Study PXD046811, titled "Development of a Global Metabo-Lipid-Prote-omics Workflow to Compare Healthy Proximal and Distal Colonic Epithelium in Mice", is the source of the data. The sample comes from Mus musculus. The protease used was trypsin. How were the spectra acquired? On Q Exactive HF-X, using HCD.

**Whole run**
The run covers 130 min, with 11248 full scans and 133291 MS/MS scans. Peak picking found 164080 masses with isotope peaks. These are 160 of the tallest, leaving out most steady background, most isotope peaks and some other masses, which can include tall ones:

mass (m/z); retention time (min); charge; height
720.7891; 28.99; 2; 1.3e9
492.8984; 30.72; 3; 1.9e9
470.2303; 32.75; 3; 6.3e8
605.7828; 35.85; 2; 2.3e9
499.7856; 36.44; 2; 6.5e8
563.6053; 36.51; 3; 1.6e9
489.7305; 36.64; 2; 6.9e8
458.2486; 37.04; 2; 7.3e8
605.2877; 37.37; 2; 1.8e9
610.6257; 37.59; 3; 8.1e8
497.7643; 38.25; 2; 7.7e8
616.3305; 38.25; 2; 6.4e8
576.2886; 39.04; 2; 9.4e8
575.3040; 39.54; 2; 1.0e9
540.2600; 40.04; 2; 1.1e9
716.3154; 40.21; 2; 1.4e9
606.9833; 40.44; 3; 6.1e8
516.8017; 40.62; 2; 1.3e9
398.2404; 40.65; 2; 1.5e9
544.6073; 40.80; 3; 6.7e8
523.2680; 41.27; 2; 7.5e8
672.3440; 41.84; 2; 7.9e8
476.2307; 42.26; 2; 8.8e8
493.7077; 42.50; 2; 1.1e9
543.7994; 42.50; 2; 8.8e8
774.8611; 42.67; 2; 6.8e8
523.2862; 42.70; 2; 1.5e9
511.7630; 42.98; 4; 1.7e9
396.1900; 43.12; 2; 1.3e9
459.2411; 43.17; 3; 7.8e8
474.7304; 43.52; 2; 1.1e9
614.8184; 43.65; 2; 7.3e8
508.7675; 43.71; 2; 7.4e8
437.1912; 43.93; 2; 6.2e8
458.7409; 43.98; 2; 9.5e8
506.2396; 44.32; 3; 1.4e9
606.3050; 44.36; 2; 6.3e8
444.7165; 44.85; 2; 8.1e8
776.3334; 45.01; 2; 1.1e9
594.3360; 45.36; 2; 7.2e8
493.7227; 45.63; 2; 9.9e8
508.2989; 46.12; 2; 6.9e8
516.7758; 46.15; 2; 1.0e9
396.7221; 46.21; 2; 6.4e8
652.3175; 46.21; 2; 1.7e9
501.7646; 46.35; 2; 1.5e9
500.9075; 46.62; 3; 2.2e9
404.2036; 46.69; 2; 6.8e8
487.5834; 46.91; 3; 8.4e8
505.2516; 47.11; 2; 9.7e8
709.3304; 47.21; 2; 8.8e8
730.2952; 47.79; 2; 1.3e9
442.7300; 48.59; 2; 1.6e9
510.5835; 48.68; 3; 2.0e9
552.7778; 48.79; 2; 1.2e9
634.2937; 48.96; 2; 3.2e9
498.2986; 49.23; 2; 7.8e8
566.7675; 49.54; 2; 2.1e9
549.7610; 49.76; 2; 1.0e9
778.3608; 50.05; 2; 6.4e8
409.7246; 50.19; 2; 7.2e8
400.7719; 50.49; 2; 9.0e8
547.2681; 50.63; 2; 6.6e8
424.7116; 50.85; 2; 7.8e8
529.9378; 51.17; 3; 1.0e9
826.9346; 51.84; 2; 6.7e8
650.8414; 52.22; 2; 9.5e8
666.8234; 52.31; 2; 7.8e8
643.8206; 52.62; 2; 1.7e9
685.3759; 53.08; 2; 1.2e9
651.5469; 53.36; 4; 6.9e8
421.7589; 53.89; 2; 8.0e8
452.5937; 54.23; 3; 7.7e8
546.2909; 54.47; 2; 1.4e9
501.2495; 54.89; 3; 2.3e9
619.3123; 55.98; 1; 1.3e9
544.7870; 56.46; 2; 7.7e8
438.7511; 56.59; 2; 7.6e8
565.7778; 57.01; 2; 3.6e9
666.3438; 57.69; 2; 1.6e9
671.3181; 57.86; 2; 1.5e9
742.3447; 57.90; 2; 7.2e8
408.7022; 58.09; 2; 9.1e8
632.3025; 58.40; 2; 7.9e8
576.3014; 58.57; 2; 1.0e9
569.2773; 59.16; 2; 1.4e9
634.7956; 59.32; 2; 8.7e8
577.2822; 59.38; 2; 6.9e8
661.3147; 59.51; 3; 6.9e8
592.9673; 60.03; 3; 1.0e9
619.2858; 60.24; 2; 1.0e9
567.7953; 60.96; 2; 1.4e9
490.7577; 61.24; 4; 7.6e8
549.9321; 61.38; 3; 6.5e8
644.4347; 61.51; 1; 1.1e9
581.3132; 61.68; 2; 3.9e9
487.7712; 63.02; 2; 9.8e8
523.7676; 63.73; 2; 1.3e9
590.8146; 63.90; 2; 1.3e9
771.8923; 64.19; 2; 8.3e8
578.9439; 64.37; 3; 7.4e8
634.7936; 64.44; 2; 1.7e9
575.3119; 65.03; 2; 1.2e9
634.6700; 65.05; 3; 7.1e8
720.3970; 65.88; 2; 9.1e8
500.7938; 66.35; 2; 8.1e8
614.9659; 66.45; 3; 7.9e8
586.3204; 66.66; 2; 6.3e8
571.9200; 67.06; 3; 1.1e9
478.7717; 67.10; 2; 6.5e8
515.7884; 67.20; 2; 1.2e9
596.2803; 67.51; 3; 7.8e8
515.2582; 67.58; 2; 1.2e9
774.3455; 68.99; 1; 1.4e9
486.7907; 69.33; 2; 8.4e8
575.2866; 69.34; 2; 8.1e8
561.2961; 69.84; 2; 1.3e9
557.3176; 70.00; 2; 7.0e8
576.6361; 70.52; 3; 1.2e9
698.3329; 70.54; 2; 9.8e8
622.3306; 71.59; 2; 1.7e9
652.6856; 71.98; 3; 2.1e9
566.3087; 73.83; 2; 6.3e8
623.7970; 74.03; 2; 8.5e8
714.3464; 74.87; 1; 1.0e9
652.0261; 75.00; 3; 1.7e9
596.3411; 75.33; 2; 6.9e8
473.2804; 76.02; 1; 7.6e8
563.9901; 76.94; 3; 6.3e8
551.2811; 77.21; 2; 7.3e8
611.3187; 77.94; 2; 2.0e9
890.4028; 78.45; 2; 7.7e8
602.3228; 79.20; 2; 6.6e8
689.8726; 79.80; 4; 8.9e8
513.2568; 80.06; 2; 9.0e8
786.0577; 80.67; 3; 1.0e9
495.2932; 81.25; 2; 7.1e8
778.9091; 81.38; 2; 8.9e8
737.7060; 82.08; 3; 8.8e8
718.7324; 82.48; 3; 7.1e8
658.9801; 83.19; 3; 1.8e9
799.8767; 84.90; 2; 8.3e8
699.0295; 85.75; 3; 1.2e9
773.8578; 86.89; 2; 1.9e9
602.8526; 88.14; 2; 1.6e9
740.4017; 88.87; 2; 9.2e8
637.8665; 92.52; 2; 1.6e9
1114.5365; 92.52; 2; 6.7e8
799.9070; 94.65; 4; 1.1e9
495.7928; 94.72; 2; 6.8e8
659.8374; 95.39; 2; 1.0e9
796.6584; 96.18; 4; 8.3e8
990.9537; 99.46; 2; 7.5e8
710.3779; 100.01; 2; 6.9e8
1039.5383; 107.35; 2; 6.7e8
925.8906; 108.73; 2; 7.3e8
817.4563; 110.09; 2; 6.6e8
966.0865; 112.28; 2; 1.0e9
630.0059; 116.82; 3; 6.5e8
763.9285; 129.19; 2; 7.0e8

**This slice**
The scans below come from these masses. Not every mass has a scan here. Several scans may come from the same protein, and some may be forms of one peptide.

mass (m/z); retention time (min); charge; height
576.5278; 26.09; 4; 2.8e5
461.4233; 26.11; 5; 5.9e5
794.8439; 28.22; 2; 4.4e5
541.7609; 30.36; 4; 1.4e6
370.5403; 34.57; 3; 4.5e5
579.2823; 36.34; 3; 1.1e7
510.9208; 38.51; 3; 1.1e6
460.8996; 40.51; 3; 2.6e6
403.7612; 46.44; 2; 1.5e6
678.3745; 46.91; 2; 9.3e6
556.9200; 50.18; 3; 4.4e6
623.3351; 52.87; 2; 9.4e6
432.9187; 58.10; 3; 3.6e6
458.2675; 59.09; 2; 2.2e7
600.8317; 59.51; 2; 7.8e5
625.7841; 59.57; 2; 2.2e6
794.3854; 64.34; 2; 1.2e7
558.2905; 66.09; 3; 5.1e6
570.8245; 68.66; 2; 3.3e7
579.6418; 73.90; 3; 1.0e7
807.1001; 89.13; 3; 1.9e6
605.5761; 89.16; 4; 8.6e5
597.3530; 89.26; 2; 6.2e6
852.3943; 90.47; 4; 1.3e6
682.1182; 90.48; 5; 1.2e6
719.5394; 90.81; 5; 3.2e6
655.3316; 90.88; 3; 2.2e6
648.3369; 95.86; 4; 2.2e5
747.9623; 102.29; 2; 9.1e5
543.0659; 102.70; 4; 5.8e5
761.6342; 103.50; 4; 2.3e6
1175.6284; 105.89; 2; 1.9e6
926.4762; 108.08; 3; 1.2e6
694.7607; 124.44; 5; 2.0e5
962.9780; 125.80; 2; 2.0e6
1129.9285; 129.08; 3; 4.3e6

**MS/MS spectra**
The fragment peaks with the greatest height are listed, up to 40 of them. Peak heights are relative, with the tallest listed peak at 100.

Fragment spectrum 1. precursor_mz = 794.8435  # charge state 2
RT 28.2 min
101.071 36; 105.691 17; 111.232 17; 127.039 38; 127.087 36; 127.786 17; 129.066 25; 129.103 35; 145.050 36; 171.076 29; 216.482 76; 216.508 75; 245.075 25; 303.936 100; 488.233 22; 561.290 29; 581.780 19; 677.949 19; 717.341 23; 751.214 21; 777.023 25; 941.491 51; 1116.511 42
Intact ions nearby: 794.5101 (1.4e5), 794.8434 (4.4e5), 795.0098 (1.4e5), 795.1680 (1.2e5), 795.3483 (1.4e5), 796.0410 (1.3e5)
Fragment ions: [(488.233, "y4+"), (941.491, "y8+"), (245.075, "b2+"), (129.103, "y1-H2O+")]
Best match: DENC(cam)EPVEKPEDK [highly likely, 90%]
From: Protein FAM114A2 (Fam114a2, Q8VE88)

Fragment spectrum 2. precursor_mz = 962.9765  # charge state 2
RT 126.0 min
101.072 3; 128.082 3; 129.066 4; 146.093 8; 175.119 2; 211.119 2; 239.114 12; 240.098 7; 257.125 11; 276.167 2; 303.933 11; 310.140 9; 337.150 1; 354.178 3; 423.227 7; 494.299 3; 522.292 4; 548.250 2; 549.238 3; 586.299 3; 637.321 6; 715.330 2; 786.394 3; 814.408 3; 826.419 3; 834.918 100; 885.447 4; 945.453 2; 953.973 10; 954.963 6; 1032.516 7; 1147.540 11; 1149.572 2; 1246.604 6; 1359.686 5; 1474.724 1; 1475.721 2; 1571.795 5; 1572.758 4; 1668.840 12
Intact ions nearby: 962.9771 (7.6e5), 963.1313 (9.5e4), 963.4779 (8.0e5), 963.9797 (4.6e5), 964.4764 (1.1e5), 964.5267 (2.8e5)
Fragment ions: [(175.119, "y1+"), (276.167, "y2+"), (586.299, "y4+"), (814.408, "y6+"), (885.447, "y7+"), (1032.516, "y8+"), (1147.540, "y9+"), (1246.604, "y10+"), (1359.686, "y11+"), (1474.724, "y12+"), (1571.795, "y13+"), (786.394, "y13++"), (1668.840, "y14+"), (834.918, "y14++"), (257.125, "b2+"), (354.178, "b3+"), (239.114, "b2-H2O+"), (240.098, "b2-NH3+"), (337.150, "b3-NH3+"), (548.250, "b5-H2O+"), (549.238, "b5-NH3+"), (101.072, "a1+"), (953.973, "p-H2O++"), (310.140, "int PPD"), (423.227, "int PPDL"), (522.292, "int PPDLV"), (637.321, "int PPDLVD"), (1475.721, "y12+ 13C")]
Best match: QQPPDLVDFAVEYFTR [almost certain, 99%]
From: cAMP-dependent protein kinase type II-alpha regulatory subunit (Prkar2a, P12367)

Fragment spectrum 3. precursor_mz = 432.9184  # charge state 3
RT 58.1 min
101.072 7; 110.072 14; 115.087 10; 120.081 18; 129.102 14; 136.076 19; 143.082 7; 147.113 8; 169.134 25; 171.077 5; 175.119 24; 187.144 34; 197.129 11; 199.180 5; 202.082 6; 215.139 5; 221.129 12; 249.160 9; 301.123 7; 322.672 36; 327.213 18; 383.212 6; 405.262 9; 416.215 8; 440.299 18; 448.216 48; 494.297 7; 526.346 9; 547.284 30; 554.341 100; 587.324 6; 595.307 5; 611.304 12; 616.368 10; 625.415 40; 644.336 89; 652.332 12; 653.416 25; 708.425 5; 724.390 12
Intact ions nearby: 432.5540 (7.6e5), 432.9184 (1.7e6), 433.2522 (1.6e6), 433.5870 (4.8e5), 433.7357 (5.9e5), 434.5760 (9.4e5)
Fragment ions: [(175.119, "y1+"), (448.216, "y4+"), (547.284, "y5+"), (644.336, "y6+"), (322.672, "y6++"), (327.213, "b3+"), (440.299, "b4+"), (554.341, "b5+"), (653.416, "b6+"), (526.346, "a5+"), (625.415, "a6+"), (169.134, "int VP-CO"), (197.129, "int VP")]
Best match: RGIINVPVGSER [almost certain, 99%]
From: Golgi membrane protein 1 (Golm1, Q91XA2)

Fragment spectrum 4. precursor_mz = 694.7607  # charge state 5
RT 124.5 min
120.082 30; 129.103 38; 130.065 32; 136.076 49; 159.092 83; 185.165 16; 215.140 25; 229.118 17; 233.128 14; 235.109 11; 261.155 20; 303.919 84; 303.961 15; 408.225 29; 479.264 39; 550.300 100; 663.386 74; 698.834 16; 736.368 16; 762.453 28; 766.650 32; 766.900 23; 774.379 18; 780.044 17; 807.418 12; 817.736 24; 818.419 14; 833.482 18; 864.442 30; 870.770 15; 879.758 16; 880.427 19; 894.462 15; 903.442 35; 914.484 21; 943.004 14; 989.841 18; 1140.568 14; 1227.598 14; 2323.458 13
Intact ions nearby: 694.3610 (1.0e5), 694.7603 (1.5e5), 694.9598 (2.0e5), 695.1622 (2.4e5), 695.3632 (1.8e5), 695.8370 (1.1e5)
Fragment ions: [(261.155, "y2+"), (408.225, "y3+"), (479.264, "y4+"), (550.300, "y5+"), (663.386, "y6+"), (762.453, "y7+"), (833.482, "y8+"), (914.484, "b8+"), (1140.568, "b10+"), (736.368, "b20+++"), (780.044, "b21+++"), (817.736, "b22+++"), (879.758, "b23+++"), (903.442, "b24+++"), (129.103, "y1-H2O+"), (229.118, "int DL"), (120.082, "imm(F)"), (159.092, "imm(W)")]
Best match: TKDLVELDPEVEGTKHNATEMIWAVLAAFNK [highly likely, 90%]
From: Golgi phosphoprotein 3-like (Golph3l, Q8R088)

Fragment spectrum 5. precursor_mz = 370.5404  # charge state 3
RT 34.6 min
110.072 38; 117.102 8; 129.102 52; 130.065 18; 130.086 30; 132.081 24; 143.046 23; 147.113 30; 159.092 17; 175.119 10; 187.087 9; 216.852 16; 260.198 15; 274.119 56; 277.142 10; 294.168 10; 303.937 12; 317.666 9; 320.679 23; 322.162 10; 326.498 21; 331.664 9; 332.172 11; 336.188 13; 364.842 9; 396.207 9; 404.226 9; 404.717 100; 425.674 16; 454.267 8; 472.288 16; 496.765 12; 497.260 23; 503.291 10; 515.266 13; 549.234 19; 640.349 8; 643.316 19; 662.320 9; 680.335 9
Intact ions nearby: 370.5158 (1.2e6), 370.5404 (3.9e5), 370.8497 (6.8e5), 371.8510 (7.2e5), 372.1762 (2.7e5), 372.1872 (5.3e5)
Fragment ions: [(175.119, "y1+"), (404.226, "y3+"), (503.291, "y4+"), (640.349, "y5+"), (320.679, "y5++"), (496.765, "y8-H2O++"), (497.260, "y8-NH3++"), (110.072, "imm(H)")]
Best match: VQLEHVQTR [almost certain, 99%]
From: E3 ubiquitin-protein ligase BRE1B (Rnf40, Q3U319)

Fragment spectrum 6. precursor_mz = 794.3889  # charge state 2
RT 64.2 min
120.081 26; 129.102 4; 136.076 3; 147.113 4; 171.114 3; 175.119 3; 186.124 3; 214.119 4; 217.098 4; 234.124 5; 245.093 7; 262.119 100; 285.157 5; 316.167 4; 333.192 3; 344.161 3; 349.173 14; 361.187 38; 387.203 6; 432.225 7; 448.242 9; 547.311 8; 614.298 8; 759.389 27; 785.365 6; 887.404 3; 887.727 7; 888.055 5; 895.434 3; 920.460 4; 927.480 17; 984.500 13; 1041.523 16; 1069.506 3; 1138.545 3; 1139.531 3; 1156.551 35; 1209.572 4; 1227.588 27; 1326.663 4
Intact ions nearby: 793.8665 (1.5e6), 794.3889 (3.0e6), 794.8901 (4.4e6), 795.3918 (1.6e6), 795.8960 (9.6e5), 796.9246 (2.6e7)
Fragment ions: no ion series assigned
Best match: no reliable match

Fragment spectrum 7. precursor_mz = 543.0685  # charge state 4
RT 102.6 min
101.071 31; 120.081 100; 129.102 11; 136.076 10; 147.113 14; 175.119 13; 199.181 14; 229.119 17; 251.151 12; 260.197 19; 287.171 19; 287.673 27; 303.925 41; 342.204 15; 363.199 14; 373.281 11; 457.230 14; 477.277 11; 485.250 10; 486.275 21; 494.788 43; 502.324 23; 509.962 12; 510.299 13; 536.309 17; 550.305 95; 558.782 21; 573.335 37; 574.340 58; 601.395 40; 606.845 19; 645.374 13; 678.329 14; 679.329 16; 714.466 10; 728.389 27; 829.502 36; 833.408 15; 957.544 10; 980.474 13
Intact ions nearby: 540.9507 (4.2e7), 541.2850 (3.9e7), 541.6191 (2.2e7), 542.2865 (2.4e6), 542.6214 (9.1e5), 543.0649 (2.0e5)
Fragment ions: [(147.113, "y1+"), (260.197, "y2+"), (373.281, "y3+"), (502.324, "y4+"), (601.395, "y5+"), (829.502, "y7+"), (486.275, "b8++"), (550.305, "b9++"), (606.845, "b10++"), (728.389, "b12++"), (129.102, "y1-H2O+"), (199.181, "a2+"), (342.204, "int IVE"), (457.230, "int DIVE"), (101.071, "imm(Q)")]
Best match: LLQHHITQQLQDIVEILK [almost certain, 99%]
From: Protein phosphatase 1H (Ppm1h, Q3UYC0)

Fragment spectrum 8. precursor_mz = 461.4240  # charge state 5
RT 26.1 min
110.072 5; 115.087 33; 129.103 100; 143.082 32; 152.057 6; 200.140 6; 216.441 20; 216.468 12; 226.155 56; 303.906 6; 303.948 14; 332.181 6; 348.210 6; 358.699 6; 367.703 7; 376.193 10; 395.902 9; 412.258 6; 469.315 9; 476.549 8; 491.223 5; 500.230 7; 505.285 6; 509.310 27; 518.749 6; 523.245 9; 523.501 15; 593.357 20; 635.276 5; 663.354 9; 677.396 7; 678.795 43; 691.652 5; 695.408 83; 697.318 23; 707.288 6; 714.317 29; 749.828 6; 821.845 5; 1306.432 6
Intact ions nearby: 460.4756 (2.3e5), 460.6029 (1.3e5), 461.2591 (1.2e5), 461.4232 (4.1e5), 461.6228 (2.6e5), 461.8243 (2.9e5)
Fragment ions: [(376.193, "y3+"), (491.223, "y4+"), (707.288, "y6+"), (635.276, "y11++"), (678.795, "y12++"), (714.317, "y13++"), (476.549, "y13+++"), (749.828, "y14++"), (500.230, "y14+++"), (697.318, "y20+++"), (143.082, "b2+"), (115.087, "a2+"), (505.285, "int PRPPG"), (110.072, "imm(H)")]
Best match: AAAPRPPGSAASGRPHDDTDSNR [highly likely, 90%]
From: WAS/WASL-interacting protein family member 2 (Wipf2, Q6PEV3)

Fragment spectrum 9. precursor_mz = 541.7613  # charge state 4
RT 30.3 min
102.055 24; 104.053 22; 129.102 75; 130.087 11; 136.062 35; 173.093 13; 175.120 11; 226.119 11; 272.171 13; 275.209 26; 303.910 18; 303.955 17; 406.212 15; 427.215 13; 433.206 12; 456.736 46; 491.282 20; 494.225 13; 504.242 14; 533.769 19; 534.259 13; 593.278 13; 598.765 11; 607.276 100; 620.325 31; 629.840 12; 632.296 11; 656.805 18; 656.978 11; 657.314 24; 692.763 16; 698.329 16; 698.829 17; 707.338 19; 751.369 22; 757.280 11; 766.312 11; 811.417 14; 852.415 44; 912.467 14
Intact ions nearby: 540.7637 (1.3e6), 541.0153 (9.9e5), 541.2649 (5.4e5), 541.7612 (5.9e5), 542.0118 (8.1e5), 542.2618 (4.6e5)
Fragment ions: [(275.209, "y2+"), (491.282, "y4+"), (620.325, "y5+"), (751.369, "y6+"), (852.415, "y7+"), (607.276, "b10++"), (656.805, "b11++"), (707.338, "b12++"), (129.102, "y1-H2O+"), (130.087, "y1-NH3+"), (632.296, "y11-H2O++"), (226.119, "b2-H2O+"), (433.206, "b7-H2O++"), (598.765, "b10-NH3++"), (698.329, "b12-H2O++"), (698.829, "b12-NH3++"), (102.055, "imm(E)"), (104.053, "imm(M)")]
Best match: DKEEQRPSNEVTMETDKK [highly likely, 90%]
From: Protein FAM114A2 (Fam114a2, Q8VE88)

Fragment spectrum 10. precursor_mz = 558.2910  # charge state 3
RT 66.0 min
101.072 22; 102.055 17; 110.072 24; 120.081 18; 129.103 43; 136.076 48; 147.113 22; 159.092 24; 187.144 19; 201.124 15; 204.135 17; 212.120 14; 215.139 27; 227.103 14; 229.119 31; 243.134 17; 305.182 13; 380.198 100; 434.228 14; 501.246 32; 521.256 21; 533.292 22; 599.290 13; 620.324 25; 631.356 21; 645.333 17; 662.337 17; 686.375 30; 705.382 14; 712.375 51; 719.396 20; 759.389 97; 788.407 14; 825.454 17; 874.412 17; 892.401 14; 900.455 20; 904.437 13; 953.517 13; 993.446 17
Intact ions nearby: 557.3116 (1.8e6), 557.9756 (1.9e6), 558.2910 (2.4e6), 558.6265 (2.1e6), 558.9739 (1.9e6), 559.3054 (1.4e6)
Fragment ions: [(147.113, "y1+"), (305.182, "y3+"), (434.228, "y4+"), (533.292, "y5+"), (662.337, "y6+"), (759.389, "y7+"), (380.198, "y7++"), (874.412, "y8+"), (686.375, "b6+"), (620.324, "b11++"), (129.103, "y1-H2O+"), (102.055, "imm(E)")]
Best match: TKDLVELDPEVEGTK [highly likely, 90%]
From: Golgi phosphoprotein 3-like (Golph3l, Q8R088)

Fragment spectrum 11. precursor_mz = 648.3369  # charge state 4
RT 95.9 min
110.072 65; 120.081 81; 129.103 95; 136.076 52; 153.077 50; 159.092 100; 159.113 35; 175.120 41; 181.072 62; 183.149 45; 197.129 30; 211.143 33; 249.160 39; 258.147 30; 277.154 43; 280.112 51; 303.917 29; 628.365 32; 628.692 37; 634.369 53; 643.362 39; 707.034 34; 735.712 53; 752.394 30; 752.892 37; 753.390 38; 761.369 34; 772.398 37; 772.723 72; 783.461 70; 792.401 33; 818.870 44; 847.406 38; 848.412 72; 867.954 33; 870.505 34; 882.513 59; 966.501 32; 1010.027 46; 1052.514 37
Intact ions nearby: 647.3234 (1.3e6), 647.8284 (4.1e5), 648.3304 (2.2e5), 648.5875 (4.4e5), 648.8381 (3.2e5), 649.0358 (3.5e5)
Fragment ions: [(175.120, "y1+"), (870.505, "y7+"), (966.501, "y16++"), (735.712, "y18+++"), (258.147, "b3+"), (120.081, "imm(F)"), (159.092, "imm(W)")]
Best match: SGLQSWEDIDKLNSFPKLEEVR [about even, 60%]
From: Tubulin-specific chaperone cofactor E-like protein (Tbcel, Q8C5W3), if the peptide is right

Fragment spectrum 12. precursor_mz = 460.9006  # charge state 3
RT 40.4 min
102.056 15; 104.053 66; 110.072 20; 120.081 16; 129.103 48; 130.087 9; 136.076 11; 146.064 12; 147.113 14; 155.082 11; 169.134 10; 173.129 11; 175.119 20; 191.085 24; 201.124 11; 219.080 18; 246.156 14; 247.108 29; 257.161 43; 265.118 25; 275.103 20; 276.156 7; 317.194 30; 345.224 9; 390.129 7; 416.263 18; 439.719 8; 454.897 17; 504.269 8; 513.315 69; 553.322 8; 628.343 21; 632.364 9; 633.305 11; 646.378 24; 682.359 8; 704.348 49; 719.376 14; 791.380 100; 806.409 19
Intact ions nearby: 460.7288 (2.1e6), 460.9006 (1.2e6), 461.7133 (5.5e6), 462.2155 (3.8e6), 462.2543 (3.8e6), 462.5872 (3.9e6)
Fragment ions: [(175.119, "y1+"), (416.263, "y3+"), (553.322, "y4+"), (682.359, "y5+"), (454.897, "p-H2O+++"), (102.056, "imm(E)"), (110.072, "imm(H)")]
Best match: QAEEQIEHLQR [highly likely, 85%]
From: E3 ubiquitin-protein ligase BRE1B (Rnf40, Q3U319)
Probably co-isolated: MSAEDIEK [z=2] - y1+ 147.113, b2+ 219.080, y2+ 276.156, y4+ 504.269, y5+ 633.305, y6+ 704.348, y7+ 791.380

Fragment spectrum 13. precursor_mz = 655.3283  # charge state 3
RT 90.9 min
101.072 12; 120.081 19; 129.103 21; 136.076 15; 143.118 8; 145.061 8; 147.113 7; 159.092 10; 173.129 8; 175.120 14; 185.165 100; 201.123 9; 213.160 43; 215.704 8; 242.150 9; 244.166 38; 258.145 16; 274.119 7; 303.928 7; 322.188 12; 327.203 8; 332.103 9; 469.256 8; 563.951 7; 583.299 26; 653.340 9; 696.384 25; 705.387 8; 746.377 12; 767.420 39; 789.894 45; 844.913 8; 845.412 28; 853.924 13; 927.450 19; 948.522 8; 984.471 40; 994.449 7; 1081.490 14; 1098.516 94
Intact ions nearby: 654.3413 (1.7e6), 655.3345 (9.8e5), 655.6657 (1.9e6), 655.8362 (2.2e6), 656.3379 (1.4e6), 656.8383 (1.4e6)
Fragment ions: [(147.113, "y1+"), (244.166, "y2+"), (705.387, "y6+"), (948.522, "y8+"), (653.340, "y11++"), (746.377, "y12++"), (789.894, "y13++"), (853.924, "y14++"), (145.061, "b2+"), (258.145, "b3+"), (129.103, "y1-H2O+"), (844.913, "y14-H2O++"), (845.412, "y14-NH3++"), (101.072, "imm(Q)"), (120.081, "imm(F)"), (159.092, "imm(W)")]
Best match: SGLQSWEDIDKLNSFPK [almost certain, 99%]
From: Tubulin-specific chaperone cofactor E-like protein (Tbcel, Q8C5W3)
Probably co-isolated: LVNGC(cam)ALNFFR [z=2] - y1+ 175.120, b2+ 213.160, y2+ 322.188, b3+ 327.203, y3+ 469.256, y4+ 583.299, y5+ 696.384, y6+ 767.420, y7+ 927.450, y8+ 984.471, y9+ 1098.516

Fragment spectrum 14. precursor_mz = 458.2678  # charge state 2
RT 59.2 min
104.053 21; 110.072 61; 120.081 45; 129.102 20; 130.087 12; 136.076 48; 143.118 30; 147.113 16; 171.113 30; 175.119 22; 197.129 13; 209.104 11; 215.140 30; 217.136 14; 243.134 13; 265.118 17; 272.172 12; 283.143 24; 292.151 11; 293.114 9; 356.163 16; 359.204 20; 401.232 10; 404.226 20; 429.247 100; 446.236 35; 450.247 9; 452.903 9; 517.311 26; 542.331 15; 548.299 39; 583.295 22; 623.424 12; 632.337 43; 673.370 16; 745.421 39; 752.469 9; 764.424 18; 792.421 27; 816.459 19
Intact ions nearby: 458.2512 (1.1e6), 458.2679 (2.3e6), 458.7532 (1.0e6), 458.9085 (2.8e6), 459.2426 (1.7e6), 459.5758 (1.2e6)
Fragment ions: [(175.119, "y1+"), (404.226, "y4+"), (517.311, "y5+"), (632.337, "y6+"), (745.421, "y7+"), (816.459, "y8+"), (171.113, "b2+"), (143.118, "a2+")]
Best match: VALDLGTAR [almost certain, 99%]
From: Collagen alpha-1(XXVIII) chain (Col28a1, Q2UY11)
Probably co-isolated: RPFFPFHSPSR [z=3] - y3+ 359.204, b3+ 401.232, y4+ 446.236, b4+ 548.299, y5+ 583.295, b6+ 792.421

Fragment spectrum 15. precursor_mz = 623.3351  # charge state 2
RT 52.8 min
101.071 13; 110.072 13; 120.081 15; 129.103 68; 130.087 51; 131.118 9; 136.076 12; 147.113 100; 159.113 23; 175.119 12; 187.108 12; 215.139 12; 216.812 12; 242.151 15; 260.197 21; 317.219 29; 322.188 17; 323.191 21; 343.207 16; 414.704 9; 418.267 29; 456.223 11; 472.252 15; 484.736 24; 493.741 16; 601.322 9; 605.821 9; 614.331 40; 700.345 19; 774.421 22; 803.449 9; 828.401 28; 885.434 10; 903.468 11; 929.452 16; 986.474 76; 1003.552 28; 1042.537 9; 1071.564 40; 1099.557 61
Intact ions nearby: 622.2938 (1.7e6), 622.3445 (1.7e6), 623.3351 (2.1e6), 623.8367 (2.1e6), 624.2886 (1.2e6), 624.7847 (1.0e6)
Fragment ions: [(147.113, "y1+"), (260.197, "y2+"), (317.219, "y3+"), (418.267, "y4+"), (774.421, "y7+"), (903.468, "y8+"), (187.108, "b2+"), (343.207, "b3+"), (472.252, "b4+"), (700.345, "b6+"), (828.401, "b7+"), (414.704, "b7++"), (929.452, "b8+"), (986.474, "b9+"), (493.741, "b9++"), (1099.557, "b10+"), (129.103, "y1-H2O+"), (130.087, "y1-NH3+"), (1042.537, "y9-NH3+"), (456.223, "b8-H2O++"), (484.736, "b9-H2O++"), (159.113, "a2+"), (1071.564, "a10+"), (614.331, "p-H2O++"), (101.071, "imm(Q)")]
Best match: SVREPMQTGIK [almost certain, 99%]
From: ATP synthase F(1) complex subunit alpha, mitochondrial (Atp5f1a, Q03265)

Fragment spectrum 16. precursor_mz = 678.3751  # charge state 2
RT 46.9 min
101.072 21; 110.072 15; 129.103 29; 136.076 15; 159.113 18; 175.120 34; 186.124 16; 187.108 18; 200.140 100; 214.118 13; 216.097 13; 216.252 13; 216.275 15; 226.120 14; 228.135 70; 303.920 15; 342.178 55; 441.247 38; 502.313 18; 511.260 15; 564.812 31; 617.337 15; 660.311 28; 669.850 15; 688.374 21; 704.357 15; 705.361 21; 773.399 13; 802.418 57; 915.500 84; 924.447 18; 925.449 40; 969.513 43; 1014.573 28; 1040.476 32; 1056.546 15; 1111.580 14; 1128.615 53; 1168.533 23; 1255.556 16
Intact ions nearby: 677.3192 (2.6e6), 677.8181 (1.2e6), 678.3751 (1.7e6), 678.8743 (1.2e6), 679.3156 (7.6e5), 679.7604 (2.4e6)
Fragment ions: [(175.120, "y1+"), (502.313, "y4+"), (617.337, "y5+"), (688.374, "y6+"), (802.418, "y7+"), (915.500, "y8+"), (1014.573, "y9+"), (1128.615, "y10+"), (564.812, "y10++"), (228.135, "b2+"), (342.178, "b3+"), (441.247, "b4+"), (1111.580, "y10-NH3+"), (200.140, "a2+"), (186.124, "int NV-CO"), (214.118, "int NV"), (101.072, "imm(Q)")]
Best match: NINVLNADAQKR [almost certain, 99%]
From: Golgi membrane protein 1 (Golm1, Q91XA2)

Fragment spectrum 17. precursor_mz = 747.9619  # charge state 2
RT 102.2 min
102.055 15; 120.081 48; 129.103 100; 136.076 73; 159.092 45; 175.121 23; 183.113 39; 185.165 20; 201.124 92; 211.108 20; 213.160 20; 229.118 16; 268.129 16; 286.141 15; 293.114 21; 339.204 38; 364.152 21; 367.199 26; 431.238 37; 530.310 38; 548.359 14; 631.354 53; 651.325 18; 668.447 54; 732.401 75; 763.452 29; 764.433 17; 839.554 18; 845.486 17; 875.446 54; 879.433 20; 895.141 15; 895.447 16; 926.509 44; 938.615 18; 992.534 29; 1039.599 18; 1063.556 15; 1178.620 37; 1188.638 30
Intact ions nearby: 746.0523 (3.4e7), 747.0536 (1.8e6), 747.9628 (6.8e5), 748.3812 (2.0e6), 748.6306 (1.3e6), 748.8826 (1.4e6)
Fragment ions: no ion series assigned
Best match: unassigned

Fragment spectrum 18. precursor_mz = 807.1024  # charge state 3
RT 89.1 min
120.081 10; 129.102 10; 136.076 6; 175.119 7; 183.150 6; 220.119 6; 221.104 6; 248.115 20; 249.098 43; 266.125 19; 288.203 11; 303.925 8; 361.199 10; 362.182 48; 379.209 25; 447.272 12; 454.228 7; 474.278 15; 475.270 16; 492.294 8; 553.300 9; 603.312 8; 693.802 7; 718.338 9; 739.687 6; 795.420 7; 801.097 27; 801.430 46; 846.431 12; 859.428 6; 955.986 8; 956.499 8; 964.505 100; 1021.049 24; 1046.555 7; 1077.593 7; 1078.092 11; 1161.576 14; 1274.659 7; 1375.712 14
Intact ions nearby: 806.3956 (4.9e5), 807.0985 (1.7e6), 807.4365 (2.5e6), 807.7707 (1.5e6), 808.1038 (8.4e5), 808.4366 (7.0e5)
Fragment ions: [(175.119, "y1+"), (288.203, "y2+"), (603.312, "y5+"), (718.338, "y6+"), (846.431, "y7+"), (1046.555, "y9+"), (1161.576, "y10+"), (1274.659, "y11+"), (1375.712, "y12+"), (859.428, "y15++"), (964.505, "y17++"), (1021.049, "y18++"), (1077.593, "y19++"), (266.125, "b2+"), (379.209, "b3+"), (492.294, "b4+"), (955.986, "y17-NH3++"), (248.115, "b2-H2O+"), (249.098, "b2-NH3+"), (361.199, "b3-H2O+"), (362.182, "b3-NH3+"), (474.278, "b4-H2O+"), (475.270, "b4-NH3+"), (801.097, "p-H2O+++"), (801.430, "p-NH3+++"), (454.228, "int PLEN"), (553.300, "int PLENV"), (1078.092, "y19++ 13C")]
Best match: QHIIPLENVTIDSIKDEGELR [almost certain, 99%]
From: Pleckstrin homology domain-containing family F member 2 (Plekhf2, Q91WB4)

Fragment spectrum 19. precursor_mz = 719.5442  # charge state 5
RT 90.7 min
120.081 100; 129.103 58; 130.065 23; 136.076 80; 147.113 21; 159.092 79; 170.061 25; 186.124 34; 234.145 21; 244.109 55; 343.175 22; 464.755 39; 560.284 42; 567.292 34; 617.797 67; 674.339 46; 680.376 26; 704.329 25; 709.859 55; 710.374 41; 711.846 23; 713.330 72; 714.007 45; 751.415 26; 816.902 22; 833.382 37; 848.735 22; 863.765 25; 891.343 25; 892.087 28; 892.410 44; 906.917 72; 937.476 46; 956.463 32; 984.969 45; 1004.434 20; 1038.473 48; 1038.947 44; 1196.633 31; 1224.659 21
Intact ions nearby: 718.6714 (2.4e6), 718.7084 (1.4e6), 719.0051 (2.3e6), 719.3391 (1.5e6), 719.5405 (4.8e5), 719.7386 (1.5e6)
Fragment ions: [(560.284, "y10++"), (617.797, "y11++"), (674.339, "y12++"), (709.859, "y13++"), (816.902, "y15++"), (891.343, "b8+"), (1004.434, "b9+"), (120.081, "imm(F)"), (136.076, "imm(Y)")]
Best match: C(cam)HGSQASYLFQQDKFYDVALDTGDKVVQC(cam)GR as its M+1 isotope [about even, 45%] / C(cam)HGSQASYLFQ(deam)QDKFYDVALDTGDKVVQC(cam)GR [less likely, 5%] / C(cam)HGSQASYLFQQ(deam)DKFYDVALDTGDKVVQC(cam)GR [less likely, 5%]
From: Cysteine sulfinic acid decarboxylase (Csad, Q9DBE0), if the peptide is right

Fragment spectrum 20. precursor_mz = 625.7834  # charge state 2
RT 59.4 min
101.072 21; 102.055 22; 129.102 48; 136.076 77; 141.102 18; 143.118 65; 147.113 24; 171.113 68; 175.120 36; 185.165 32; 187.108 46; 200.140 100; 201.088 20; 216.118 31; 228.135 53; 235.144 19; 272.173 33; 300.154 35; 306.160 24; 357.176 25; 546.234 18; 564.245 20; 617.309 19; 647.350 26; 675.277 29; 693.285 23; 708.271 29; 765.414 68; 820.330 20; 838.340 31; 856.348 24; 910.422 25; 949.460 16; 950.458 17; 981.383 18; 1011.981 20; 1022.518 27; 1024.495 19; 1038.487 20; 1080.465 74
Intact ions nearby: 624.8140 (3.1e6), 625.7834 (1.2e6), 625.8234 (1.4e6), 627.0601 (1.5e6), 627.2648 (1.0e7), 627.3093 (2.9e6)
Fragment ions: [(175.120, "y1+"), (272.173, "y2+"), (647.350, "y5+"), (102.055, "imm(E)")]
Best match: C(cam)DDNVEFVPR [more likely than not, 65%] / GVISWGSGC(cam)GDR [less likely, 10%]
From: Ephrin type-B receptor 3 (Ephb3, P54754) (or a close relative), if the peptide is right

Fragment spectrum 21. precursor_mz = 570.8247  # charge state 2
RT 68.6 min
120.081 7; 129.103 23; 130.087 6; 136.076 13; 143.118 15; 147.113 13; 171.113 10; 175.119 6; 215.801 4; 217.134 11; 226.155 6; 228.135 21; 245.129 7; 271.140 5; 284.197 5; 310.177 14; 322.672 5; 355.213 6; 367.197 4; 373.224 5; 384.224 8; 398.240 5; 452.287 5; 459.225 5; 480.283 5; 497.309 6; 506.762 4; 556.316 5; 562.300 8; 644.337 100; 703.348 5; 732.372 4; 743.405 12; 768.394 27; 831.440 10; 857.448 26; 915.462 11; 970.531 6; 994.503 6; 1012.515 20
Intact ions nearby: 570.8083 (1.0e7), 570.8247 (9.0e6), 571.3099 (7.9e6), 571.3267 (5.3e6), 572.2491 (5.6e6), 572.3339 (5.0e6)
Relative to scan 3, the neutral mass is about 156.10 Da lighter. Recurring here: that scan's y1+, y6+ and y6++. Shifted by that mass: scan 3's b3+ to 171.113 (b2+ here), b4+ to 284.197 (b3+ here), b5+ to 398.240 (b4+ here), b6+ to 497.309 (b5+ here).
Fragment ions: [(175.119, "y1+"), (644.337, "y6+"), (322.672, "y6++"), (743.405, "y7+"), (857.448, "y8+"), (970.531, "y9+"), (171.113, "b2+"), (284.197, "b3+"), (398.240, "b4+"), (497.309, "b5+"), (480.283, "b5-NH3+"), (143.118, "a2+"), (228.135, "int IN")]
Best match: GIINVPVGSER [almost certain, 99%]
From: Golgi membrane protein 1 (Golm1, Q91XA2)
Probably co-isolated: KPFPDFVYK [z=2] - y1+ 147.113, b2+ 226.155, y2+ 310.177, b3+ 373.224, y4+ 556.316, b6+ 732.372, y6+ 768.394, b7+ 831.440, y7+ 915.462, b8+ 994.503, y8+ 1012.515

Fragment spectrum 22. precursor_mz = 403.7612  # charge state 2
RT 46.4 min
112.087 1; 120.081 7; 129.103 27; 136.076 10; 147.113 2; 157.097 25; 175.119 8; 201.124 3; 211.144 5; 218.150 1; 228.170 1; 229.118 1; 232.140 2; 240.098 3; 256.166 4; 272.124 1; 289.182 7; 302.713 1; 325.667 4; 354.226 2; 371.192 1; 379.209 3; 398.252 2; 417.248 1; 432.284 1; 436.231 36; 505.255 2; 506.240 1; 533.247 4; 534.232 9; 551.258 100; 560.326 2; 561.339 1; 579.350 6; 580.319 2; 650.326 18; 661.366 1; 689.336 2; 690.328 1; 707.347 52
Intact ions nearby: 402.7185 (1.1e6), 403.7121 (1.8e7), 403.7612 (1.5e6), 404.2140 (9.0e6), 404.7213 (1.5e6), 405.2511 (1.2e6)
Fragment ions: [(147.113, "y1+"), (218.150, "y2+"), (432.284, "y4+"), (579.350, "y5+"), (354.226, "y6++"), (228.170, "b2+"), (129.103, "y1-H2O+"), (201.124, "y2-NH3+"), (561.339, "y5-H2O+"), (211.144, "b2-NH3+"), (120.081, "imm(F)")]
Best match: VKFTLAK [more likely than not, 80%]
From: Small ribosomal subunit protein uS4 (Rps9, Q6ZWN5), if the peptide is right

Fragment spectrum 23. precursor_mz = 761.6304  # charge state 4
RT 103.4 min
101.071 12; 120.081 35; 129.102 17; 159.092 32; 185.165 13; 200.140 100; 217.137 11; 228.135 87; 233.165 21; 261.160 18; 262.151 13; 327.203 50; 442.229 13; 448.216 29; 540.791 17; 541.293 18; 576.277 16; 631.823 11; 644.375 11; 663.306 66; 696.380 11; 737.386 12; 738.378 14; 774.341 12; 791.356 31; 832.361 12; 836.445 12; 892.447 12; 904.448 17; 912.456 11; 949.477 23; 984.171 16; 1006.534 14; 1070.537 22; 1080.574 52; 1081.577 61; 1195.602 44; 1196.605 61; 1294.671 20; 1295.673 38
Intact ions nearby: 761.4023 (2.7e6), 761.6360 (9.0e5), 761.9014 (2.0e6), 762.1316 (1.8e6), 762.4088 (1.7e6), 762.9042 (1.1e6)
Fragment ions: [(262.151, "y2+"), (448.216, "y4+"), (576.277, "y5+"), (663.306, "y6+"), (791.356, "y7+"), (904.448, "y8+"), (832.361, "b6+"), (949.477, "b15++"), (1070.537, "b17++"), (774.341, "y7-NH3+"), (101.071, "imm(Q)"), (159.092, "imm(W)")]
Best match: VC(cam)EWKEPEELKQLLDLELQSQGESR [highly likely, 90%]
From: Cysteine sulfinic acid decarboxylase (Csad, Q9DBE0)
Probably co-isolated: NLVDPFVEVSFAGK [z=2] - b2+ 228.135, b3+ 327.203, b4+ 442.229, y7+ 737.386, y10+ 1080.574, y11+ 1195.602, y12+ 1294.671

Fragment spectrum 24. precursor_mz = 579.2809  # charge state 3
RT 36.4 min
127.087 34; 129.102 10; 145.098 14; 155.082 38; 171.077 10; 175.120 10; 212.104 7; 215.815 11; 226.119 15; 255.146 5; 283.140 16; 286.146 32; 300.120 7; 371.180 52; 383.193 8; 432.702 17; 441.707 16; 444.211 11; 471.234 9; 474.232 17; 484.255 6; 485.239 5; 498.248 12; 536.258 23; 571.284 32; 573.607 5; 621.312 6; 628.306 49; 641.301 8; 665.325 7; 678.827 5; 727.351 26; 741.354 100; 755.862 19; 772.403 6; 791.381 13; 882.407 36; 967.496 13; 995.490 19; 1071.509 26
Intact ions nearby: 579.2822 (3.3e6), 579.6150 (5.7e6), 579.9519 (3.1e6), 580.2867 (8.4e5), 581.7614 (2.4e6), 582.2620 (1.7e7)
Fragment ions: [(175.120, "y1+"), (571.284, "b5+"), (286.146, "b5++"), (628.306, "b6+"), (573.607, "p-NH3+++")]
Best match: QNKAEGLGM(ox)VTEEGTR [less likely, 35%]
From: Ryanodine receptor 3 (Ryr3, A0A140LJF7), if the peptide is right

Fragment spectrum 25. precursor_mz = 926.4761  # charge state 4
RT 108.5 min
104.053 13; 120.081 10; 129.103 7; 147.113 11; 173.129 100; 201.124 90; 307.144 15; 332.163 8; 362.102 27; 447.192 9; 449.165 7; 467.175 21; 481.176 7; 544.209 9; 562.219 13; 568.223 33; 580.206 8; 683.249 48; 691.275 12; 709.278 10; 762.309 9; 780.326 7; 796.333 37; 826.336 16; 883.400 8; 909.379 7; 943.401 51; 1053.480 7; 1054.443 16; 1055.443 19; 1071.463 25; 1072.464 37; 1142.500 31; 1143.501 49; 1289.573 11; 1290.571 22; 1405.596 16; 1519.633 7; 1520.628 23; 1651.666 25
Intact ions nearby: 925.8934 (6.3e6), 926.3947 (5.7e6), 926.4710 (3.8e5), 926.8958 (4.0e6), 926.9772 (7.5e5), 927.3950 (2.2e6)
Fragment ions: no ion series assigned
Best match: unknown

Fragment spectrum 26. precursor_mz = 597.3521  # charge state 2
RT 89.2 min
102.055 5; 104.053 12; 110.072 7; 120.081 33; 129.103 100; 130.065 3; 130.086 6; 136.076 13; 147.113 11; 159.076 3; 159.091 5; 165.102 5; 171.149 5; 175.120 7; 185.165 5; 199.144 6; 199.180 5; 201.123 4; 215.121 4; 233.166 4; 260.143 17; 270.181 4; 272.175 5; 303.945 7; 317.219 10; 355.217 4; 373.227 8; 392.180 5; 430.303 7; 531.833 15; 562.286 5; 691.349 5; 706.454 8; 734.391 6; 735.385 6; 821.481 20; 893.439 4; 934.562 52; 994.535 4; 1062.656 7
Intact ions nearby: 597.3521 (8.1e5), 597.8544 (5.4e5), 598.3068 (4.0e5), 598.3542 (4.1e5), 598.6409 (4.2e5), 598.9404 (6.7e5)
Fragment ions: [(147.113, "y1+"), (317.219, "y3+"), (430.303, "y4+"), (706.454, "y6+"), (821.481, "y7+"), (934.562, "y8+"), (1062.656, "y9+"), (531.833, "y9++"), (260.143, "b2+"), (373.227, "b3+"), (129.103, "y1-H2O+"), (130.086, "y1-NH3+"), (355.217, "b3-H2O+"), (392.180, "int LDY"), (104.053, "imm(M)"), (136.076, "imm(Y)")]
Best match: MKLDYILGLK [almost certain, 99%]
From: Small ribosomal subunit protein uS4 (Rps9, Q6ZWN5)

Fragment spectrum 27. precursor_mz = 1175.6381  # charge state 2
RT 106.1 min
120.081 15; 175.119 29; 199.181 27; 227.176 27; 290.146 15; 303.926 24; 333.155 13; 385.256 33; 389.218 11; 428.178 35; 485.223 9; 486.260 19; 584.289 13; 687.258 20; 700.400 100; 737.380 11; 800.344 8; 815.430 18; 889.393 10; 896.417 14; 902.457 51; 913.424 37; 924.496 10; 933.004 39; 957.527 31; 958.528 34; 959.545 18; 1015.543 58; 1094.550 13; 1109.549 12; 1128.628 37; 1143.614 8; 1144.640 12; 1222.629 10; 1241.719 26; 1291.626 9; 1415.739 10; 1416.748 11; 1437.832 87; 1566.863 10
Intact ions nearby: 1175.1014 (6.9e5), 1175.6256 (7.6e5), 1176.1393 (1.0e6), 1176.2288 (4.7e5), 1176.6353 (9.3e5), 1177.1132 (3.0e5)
Fragment ions: [(175.119, "y1+"), (290.146, "y2+"), (389.218, "y3+"), (700.400, "y6+"), (815.430, "y7+"), (902.457, "y8+"), (1015.543, "y9+"), (1128.628, "y10+"), (1241.719, "y11+"), (1437.832, "y13+"), (1566.863, "y14+"), (933.004, "y17++"), (227.176, "b2+"), (486.260, "b5+"), (913.424, "b9+"), (1109.549, "b11+"), (1222.629, "b12+"), (924.496, "y17-NH3++"), (199.181, "a2+"), (428.178, "int PSNE")]
Best match: LISGDPSNEPVLLLSDPTLVDR [highly likely, 90%]
From: Collagen alpha-1(XXVIII) chain (Col28a1, Q2UY11)

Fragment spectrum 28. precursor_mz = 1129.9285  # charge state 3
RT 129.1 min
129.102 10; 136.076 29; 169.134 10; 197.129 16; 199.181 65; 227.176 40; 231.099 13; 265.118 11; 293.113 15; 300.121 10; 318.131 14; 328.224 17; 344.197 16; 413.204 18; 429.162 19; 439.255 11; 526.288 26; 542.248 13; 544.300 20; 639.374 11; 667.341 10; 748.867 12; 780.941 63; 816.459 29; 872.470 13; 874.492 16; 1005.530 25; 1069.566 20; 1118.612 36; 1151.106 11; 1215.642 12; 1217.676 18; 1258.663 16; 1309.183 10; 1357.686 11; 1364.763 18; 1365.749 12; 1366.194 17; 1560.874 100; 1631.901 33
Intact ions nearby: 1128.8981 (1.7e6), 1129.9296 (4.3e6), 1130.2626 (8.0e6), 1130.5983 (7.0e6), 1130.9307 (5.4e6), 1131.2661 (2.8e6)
Fragment ions: [(874.492, "y7+"), (1005.530, "y8+"), (1118.612, "y9+"), (1217.676, "y10+"), (1364.763, "y11+"), (1560.874, "y13+"), (780.941, "y13++"), (1631.901, "y14+"), (816.459, "y14++"), (1069.566, "y18++"), (1151.106, "y19++"), (1258.663, "y21++"), (1309.183, "y22++"), (1366.194, "y23++"), (227.176, "b2+"), (328.224, "b3+"), (544.300, "b5+"), (872.470, "b8+"), (129.102, "y1-H2O+"), (1357.686, "y23-NH3++"), (439.255, "b4-H2O+"), (526.288, "b5-H2O+"), (639.374, "b6-H2O+"), (199.181, "a2+"), (169.134, "int PV-CO"), (197.129, "int PV"), (231.099, "int TE"), (265.118, "int YT"), (293.113, "int YE"), (300.121, "int TES-H2O"), (318.131, "int TES"), (344.197, "int PVF"), (136.076, "imm(Y)")]
Best match: IITESLNTSQYTYEIAPVFVLMEEEVLKK [almost certain, 99%]
From: Cysteine sulfinic acid decarboxylase (Csad, Q9DBE0)

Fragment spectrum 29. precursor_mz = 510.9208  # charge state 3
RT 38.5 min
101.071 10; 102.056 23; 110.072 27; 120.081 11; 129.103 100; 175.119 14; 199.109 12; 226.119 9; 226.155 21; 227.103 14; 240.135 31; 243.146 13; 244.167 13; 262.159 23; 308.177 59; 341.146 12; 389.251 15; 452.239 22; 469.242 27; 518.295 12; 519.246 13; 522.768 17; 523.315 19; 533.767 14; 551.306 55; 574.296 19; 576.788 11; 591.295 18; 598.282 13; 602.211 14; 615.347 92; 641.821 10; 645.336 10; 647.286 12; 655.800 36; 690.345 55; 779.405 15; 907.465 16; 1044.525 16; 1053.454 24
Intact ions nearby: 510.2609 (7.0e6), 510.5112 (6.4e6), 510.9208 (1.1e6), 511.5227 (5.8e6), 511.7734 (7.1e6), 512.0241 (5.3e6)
Fragment ions: no ion series assigned
Best match: no peptide assigned
A peptide near this m/z would explain some peaks: RHTGVIPTHHQFITNER [z=4] - y1+ 175.119, b4+ 452.239, b5+ 551.306, y6+ 779.405, y7+ 907.465, y8+ 1044.525

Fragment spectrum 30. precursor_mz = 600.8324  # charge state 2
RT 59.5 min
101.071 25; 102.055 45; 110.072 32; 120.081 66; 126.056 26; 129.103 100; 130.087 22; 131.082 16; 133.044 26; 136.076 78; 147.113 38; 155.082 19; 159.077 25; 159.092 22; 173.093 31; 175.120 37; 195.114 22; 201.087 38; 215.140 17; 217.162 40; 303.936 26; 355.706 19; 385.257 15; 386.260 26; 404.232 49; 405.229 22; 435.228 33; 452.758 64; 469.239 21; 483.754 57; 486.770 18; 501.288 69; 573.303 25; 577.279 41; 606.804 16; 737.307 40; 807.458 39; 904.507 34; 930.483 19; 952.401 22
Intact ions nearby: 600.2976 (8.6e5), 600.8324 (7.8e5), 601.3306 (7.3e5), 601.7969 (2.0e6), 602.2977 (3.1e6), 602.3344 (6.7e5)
Fragment ions: [(175.120, "y1+"), (355.706, "y6++"), (807.458, "y7+"), (404.232, "y7++"), (904.507, "y8+"), (452.758, "y8++"), (501.288, "y9++"), (101.071, "a2+")]
Best match: GAAPPPPPPMIR [highly likely, 90%]
From: WAS/WASL-interacting protein family member 2 (Wipf2, Q6PEV3)

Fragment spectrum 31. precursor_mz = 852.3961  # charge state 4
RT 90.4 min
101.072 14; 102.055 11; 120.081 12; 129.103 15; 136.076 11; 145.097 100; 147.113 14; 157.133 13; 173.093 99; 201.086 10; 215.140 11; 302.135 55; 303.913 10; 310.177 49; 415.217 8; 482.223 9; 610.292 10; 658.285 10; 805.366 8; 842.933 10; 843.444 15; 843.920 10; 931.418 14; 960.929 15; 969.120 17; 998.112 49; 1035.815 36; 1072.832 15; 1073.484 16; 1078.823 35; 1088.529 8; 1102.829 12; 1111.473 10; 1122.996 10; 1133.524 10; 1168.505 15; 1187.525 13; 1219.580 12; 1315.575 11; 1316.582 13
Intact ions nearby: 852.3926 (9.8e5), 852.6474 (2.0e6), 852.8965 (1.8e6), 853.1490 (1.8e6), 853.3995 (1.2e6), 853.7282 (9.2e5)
Fragment ions: [(147.113, "y1+"), (310.177, "y2+"), (1111.473, "y9+"), (1168.505, "y10+"), (1315.575, "y11+"), (658.285, "y11++"), (960.929, "y16++"), (931.418, "y23+++"), (969.120, "y24+++"), (998.112, "y25+++"), (1035.815, "y26+++"), (1078.823, "y27+++"), (173.093, "b2+"), (302.135, "b3+"), (415.217, "b4+"), (129.103, "y1-H2O+"), (145.097, "a2+"), (201.086, "int AE"), (215.140, "int TI"), (101.072, "imm(Q)"), (102.055, "imm(E)"), (120.081, "imm(F)"), (136.076, "imm(Y)"), (1316.582, "y11+ 13C")]
Best match: TAELSLDQFHDKTPYTIMFGPDKC(cam)GEDYK [highly likely, 90%]
From: Calnexin (Canx, P35564)

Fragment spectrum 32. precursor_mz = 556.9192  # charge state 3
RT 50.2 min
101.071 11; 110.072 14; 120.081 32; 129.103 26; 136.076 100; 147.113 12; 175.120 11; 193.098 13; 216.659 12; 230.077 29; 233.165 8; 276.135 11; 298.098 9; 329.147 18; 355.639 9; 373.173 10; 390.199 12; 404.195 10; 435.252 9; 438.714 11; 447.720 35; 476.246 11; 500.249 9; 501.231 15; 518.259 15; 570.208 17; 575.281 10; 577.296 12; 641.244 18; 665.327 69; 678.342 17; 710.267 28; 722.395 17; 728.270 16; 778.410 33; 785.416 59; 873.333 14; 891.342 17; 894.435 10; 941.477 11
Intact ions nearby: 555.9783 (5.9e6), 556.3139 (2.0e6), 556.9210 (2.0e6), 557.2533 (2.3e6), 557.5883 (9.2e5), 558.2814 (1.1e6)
Fragment ions: [(147.113, "y1+"), (390.199, "y3+"), (518.259, "y4+"), (665.327, "y5+"), (778.410, "y6+"), (941.477, "y7+"), (298.098, "b2+"), (570.208, "b5+"), (641.244, "b6+"), (728.270, "b7+"), (891.342, "b8+"), (129.103, "y1-H2O+"), (373.173, "y3-NH3+"), (500.249, "y4-H2O+"), (501.231, "y4-NH3+"), (710.267, "b7-H2O+"), (355.639, "b7-H2O++"), (873.333, "b8-H2O+"), (276.135, "int FQ"), (404.195, "int FQQ"), (101.071, "imm(Q)"), (110.072, "imm(H)"), (120.081, "imm(F)"), (136.076, "imm(Y)")]
Best match: C(cam)HGSQASYLFQQDK [almost certain, 99%]
From: Cysteine sulfinic acid decarboxylase (Csad, Q9DBE0)

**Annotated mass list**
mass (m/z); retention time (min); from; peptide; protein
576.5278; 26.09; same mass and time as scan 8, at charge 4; AAAPRPPGSAASGRPHDDTDSNR; Wipf2
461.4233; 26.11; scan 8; AAAPRPPGSAASGRPHDDTDSNR; Wipf2
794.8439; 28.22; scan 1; DENC(cam)EPVEKPEDK; Fam114a2
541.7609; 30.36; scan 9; DKEEQRPSNEVTMETDKK; Fam114a2
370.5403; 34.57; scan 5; VQLEHVQTR; Rnf40
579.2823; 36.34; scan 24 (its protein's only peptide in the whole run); QNKAEGLGM(ox)VTEEGTR (only a guess); Ryr3, if the peptide is right (rests on one peptide)
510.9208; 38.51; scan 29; unknown; -
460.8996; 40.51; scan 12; QAEEQIEHLQR; Rnf40
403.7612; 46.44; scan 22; VKFTLAK (uncertain); Rps9, if the peptide is right
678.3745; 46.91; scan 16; NINVLNADAQKR; Golm1
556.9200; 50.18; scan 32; C(cam)HGSQASYLFQQDK; Csad
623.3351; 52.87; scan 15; SVREPMQTGIK; Atp5f1a
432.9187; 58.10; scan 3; RGIINVPVGSER; Golm1
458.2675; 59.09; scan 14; VALDLGTAR; Col28a1
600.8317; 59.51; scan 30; GAAPPPPPPMIR; Wipf2
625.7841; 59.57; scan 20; C(cam)DDNVEFVPR (uncertain); Ephb3 (or a close relative), if the peptide is right
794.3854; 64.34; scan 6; unknown; -
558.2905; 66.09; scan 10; TKDLVELDPEVEGTK; Golph3l
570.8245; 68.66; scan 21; GIINVPVGSER; Golm1
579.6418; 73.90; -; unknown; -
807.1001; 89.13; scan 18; QHIIPLENVTIDSIKDEGELR; Plekhf2
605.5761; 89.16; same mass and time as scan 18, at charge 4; QHIIPLENVTIDSIKDEGELR; Plekhf2
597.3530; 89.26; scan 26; MKLDYILGLK; Rps9
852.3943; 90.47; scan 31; TAELSLDQFHDKTPYTIMFGPDKC(cam)GEDYK; Canx
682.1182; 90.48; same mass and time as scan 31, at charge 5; TAELSLDQFHDKTPYTIMFGPDKC(cam)GEDYK; Canx
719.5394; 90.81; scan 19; C(cam)HGSQASYLFQQDKFYDVALDTGDKVVQC(cam)GR as its M+1 isotope (only a guess); Csad, if the peptide is right
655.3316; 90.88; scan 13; SGLQSWEDIDKLNSFPK; Tbcel
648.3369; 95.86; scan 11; SGLQSWEDIDKLNSFPKLEEVR (uncertain); Tbcel, if the peptide is right
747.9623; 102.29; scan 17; unknown; -
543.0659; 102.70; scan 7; LLQHHITQQLQDIVEILK; Ppm1h
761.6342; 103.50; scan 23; VC(cam)EWKEPEELKQLLDLELQSQGESR; Csad
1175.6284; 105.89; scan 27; LISGDPSNEPVLLLSDPTLVDR; Col28a1
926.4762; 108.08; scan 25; unknown; -
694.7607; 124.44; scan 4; TKDLVELDPEVEGTKHNATEMIWAVLAAFNK; Golph3l
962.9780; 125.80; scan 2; QQPPDLVDFAVEYFTR; Prkar2a
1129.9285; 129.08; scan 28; IITESLNTSQYTYEIAPVFVLMEEEVLKK; Csad

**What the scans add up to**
- Scans 1 and 9: 2 peptides of Protein FAM114A2 (Fam114a2, Q8VE88). These scans cover residues 21-33 and 213-230 of its 497 residues.
- Scans 3, 16 and 21: 3 peptides of Golgi membrane protein 1 (Golm1, Q91XA2). These scans cover residues 355-377 of its 393 residues.
- Scans 4 and 10: 2 peptides of Golgi phosphoprotein 3-like (Golph3l, Q8R088). These scans cover residues 254-284 of its 285 residues.
- Scans 5 and 12: 2 peptides of E3 ubiquitin-protein ligase BRE1B (Rnf40, Q3U319). These scans cover residues 732-742 and 875-883 of its 1001 residues.
- Scans 8 and 30: 2 peptides of WAS/WASL-interacting protein family member 2 (Wipf2, Q6PEV3). These scans cover residues 120-142 and 322-333 of its 440 residues.
- Scans 14 and 27: 2 peptides of Collagen alpha-1(XXVIII) chain (Col28a1, Q2UY11). These scans cover residues 201-222 and 828-836 of its 1141 residues.
- Scans 23, 28 and 32: 3 peptides of Cysteine sulfinic acid decarboxylase (Csad, Q9DBE0). These scans cover residues 43-67, 106-134 and 328-341 of its 493 residues. Scan 19 may belong here too.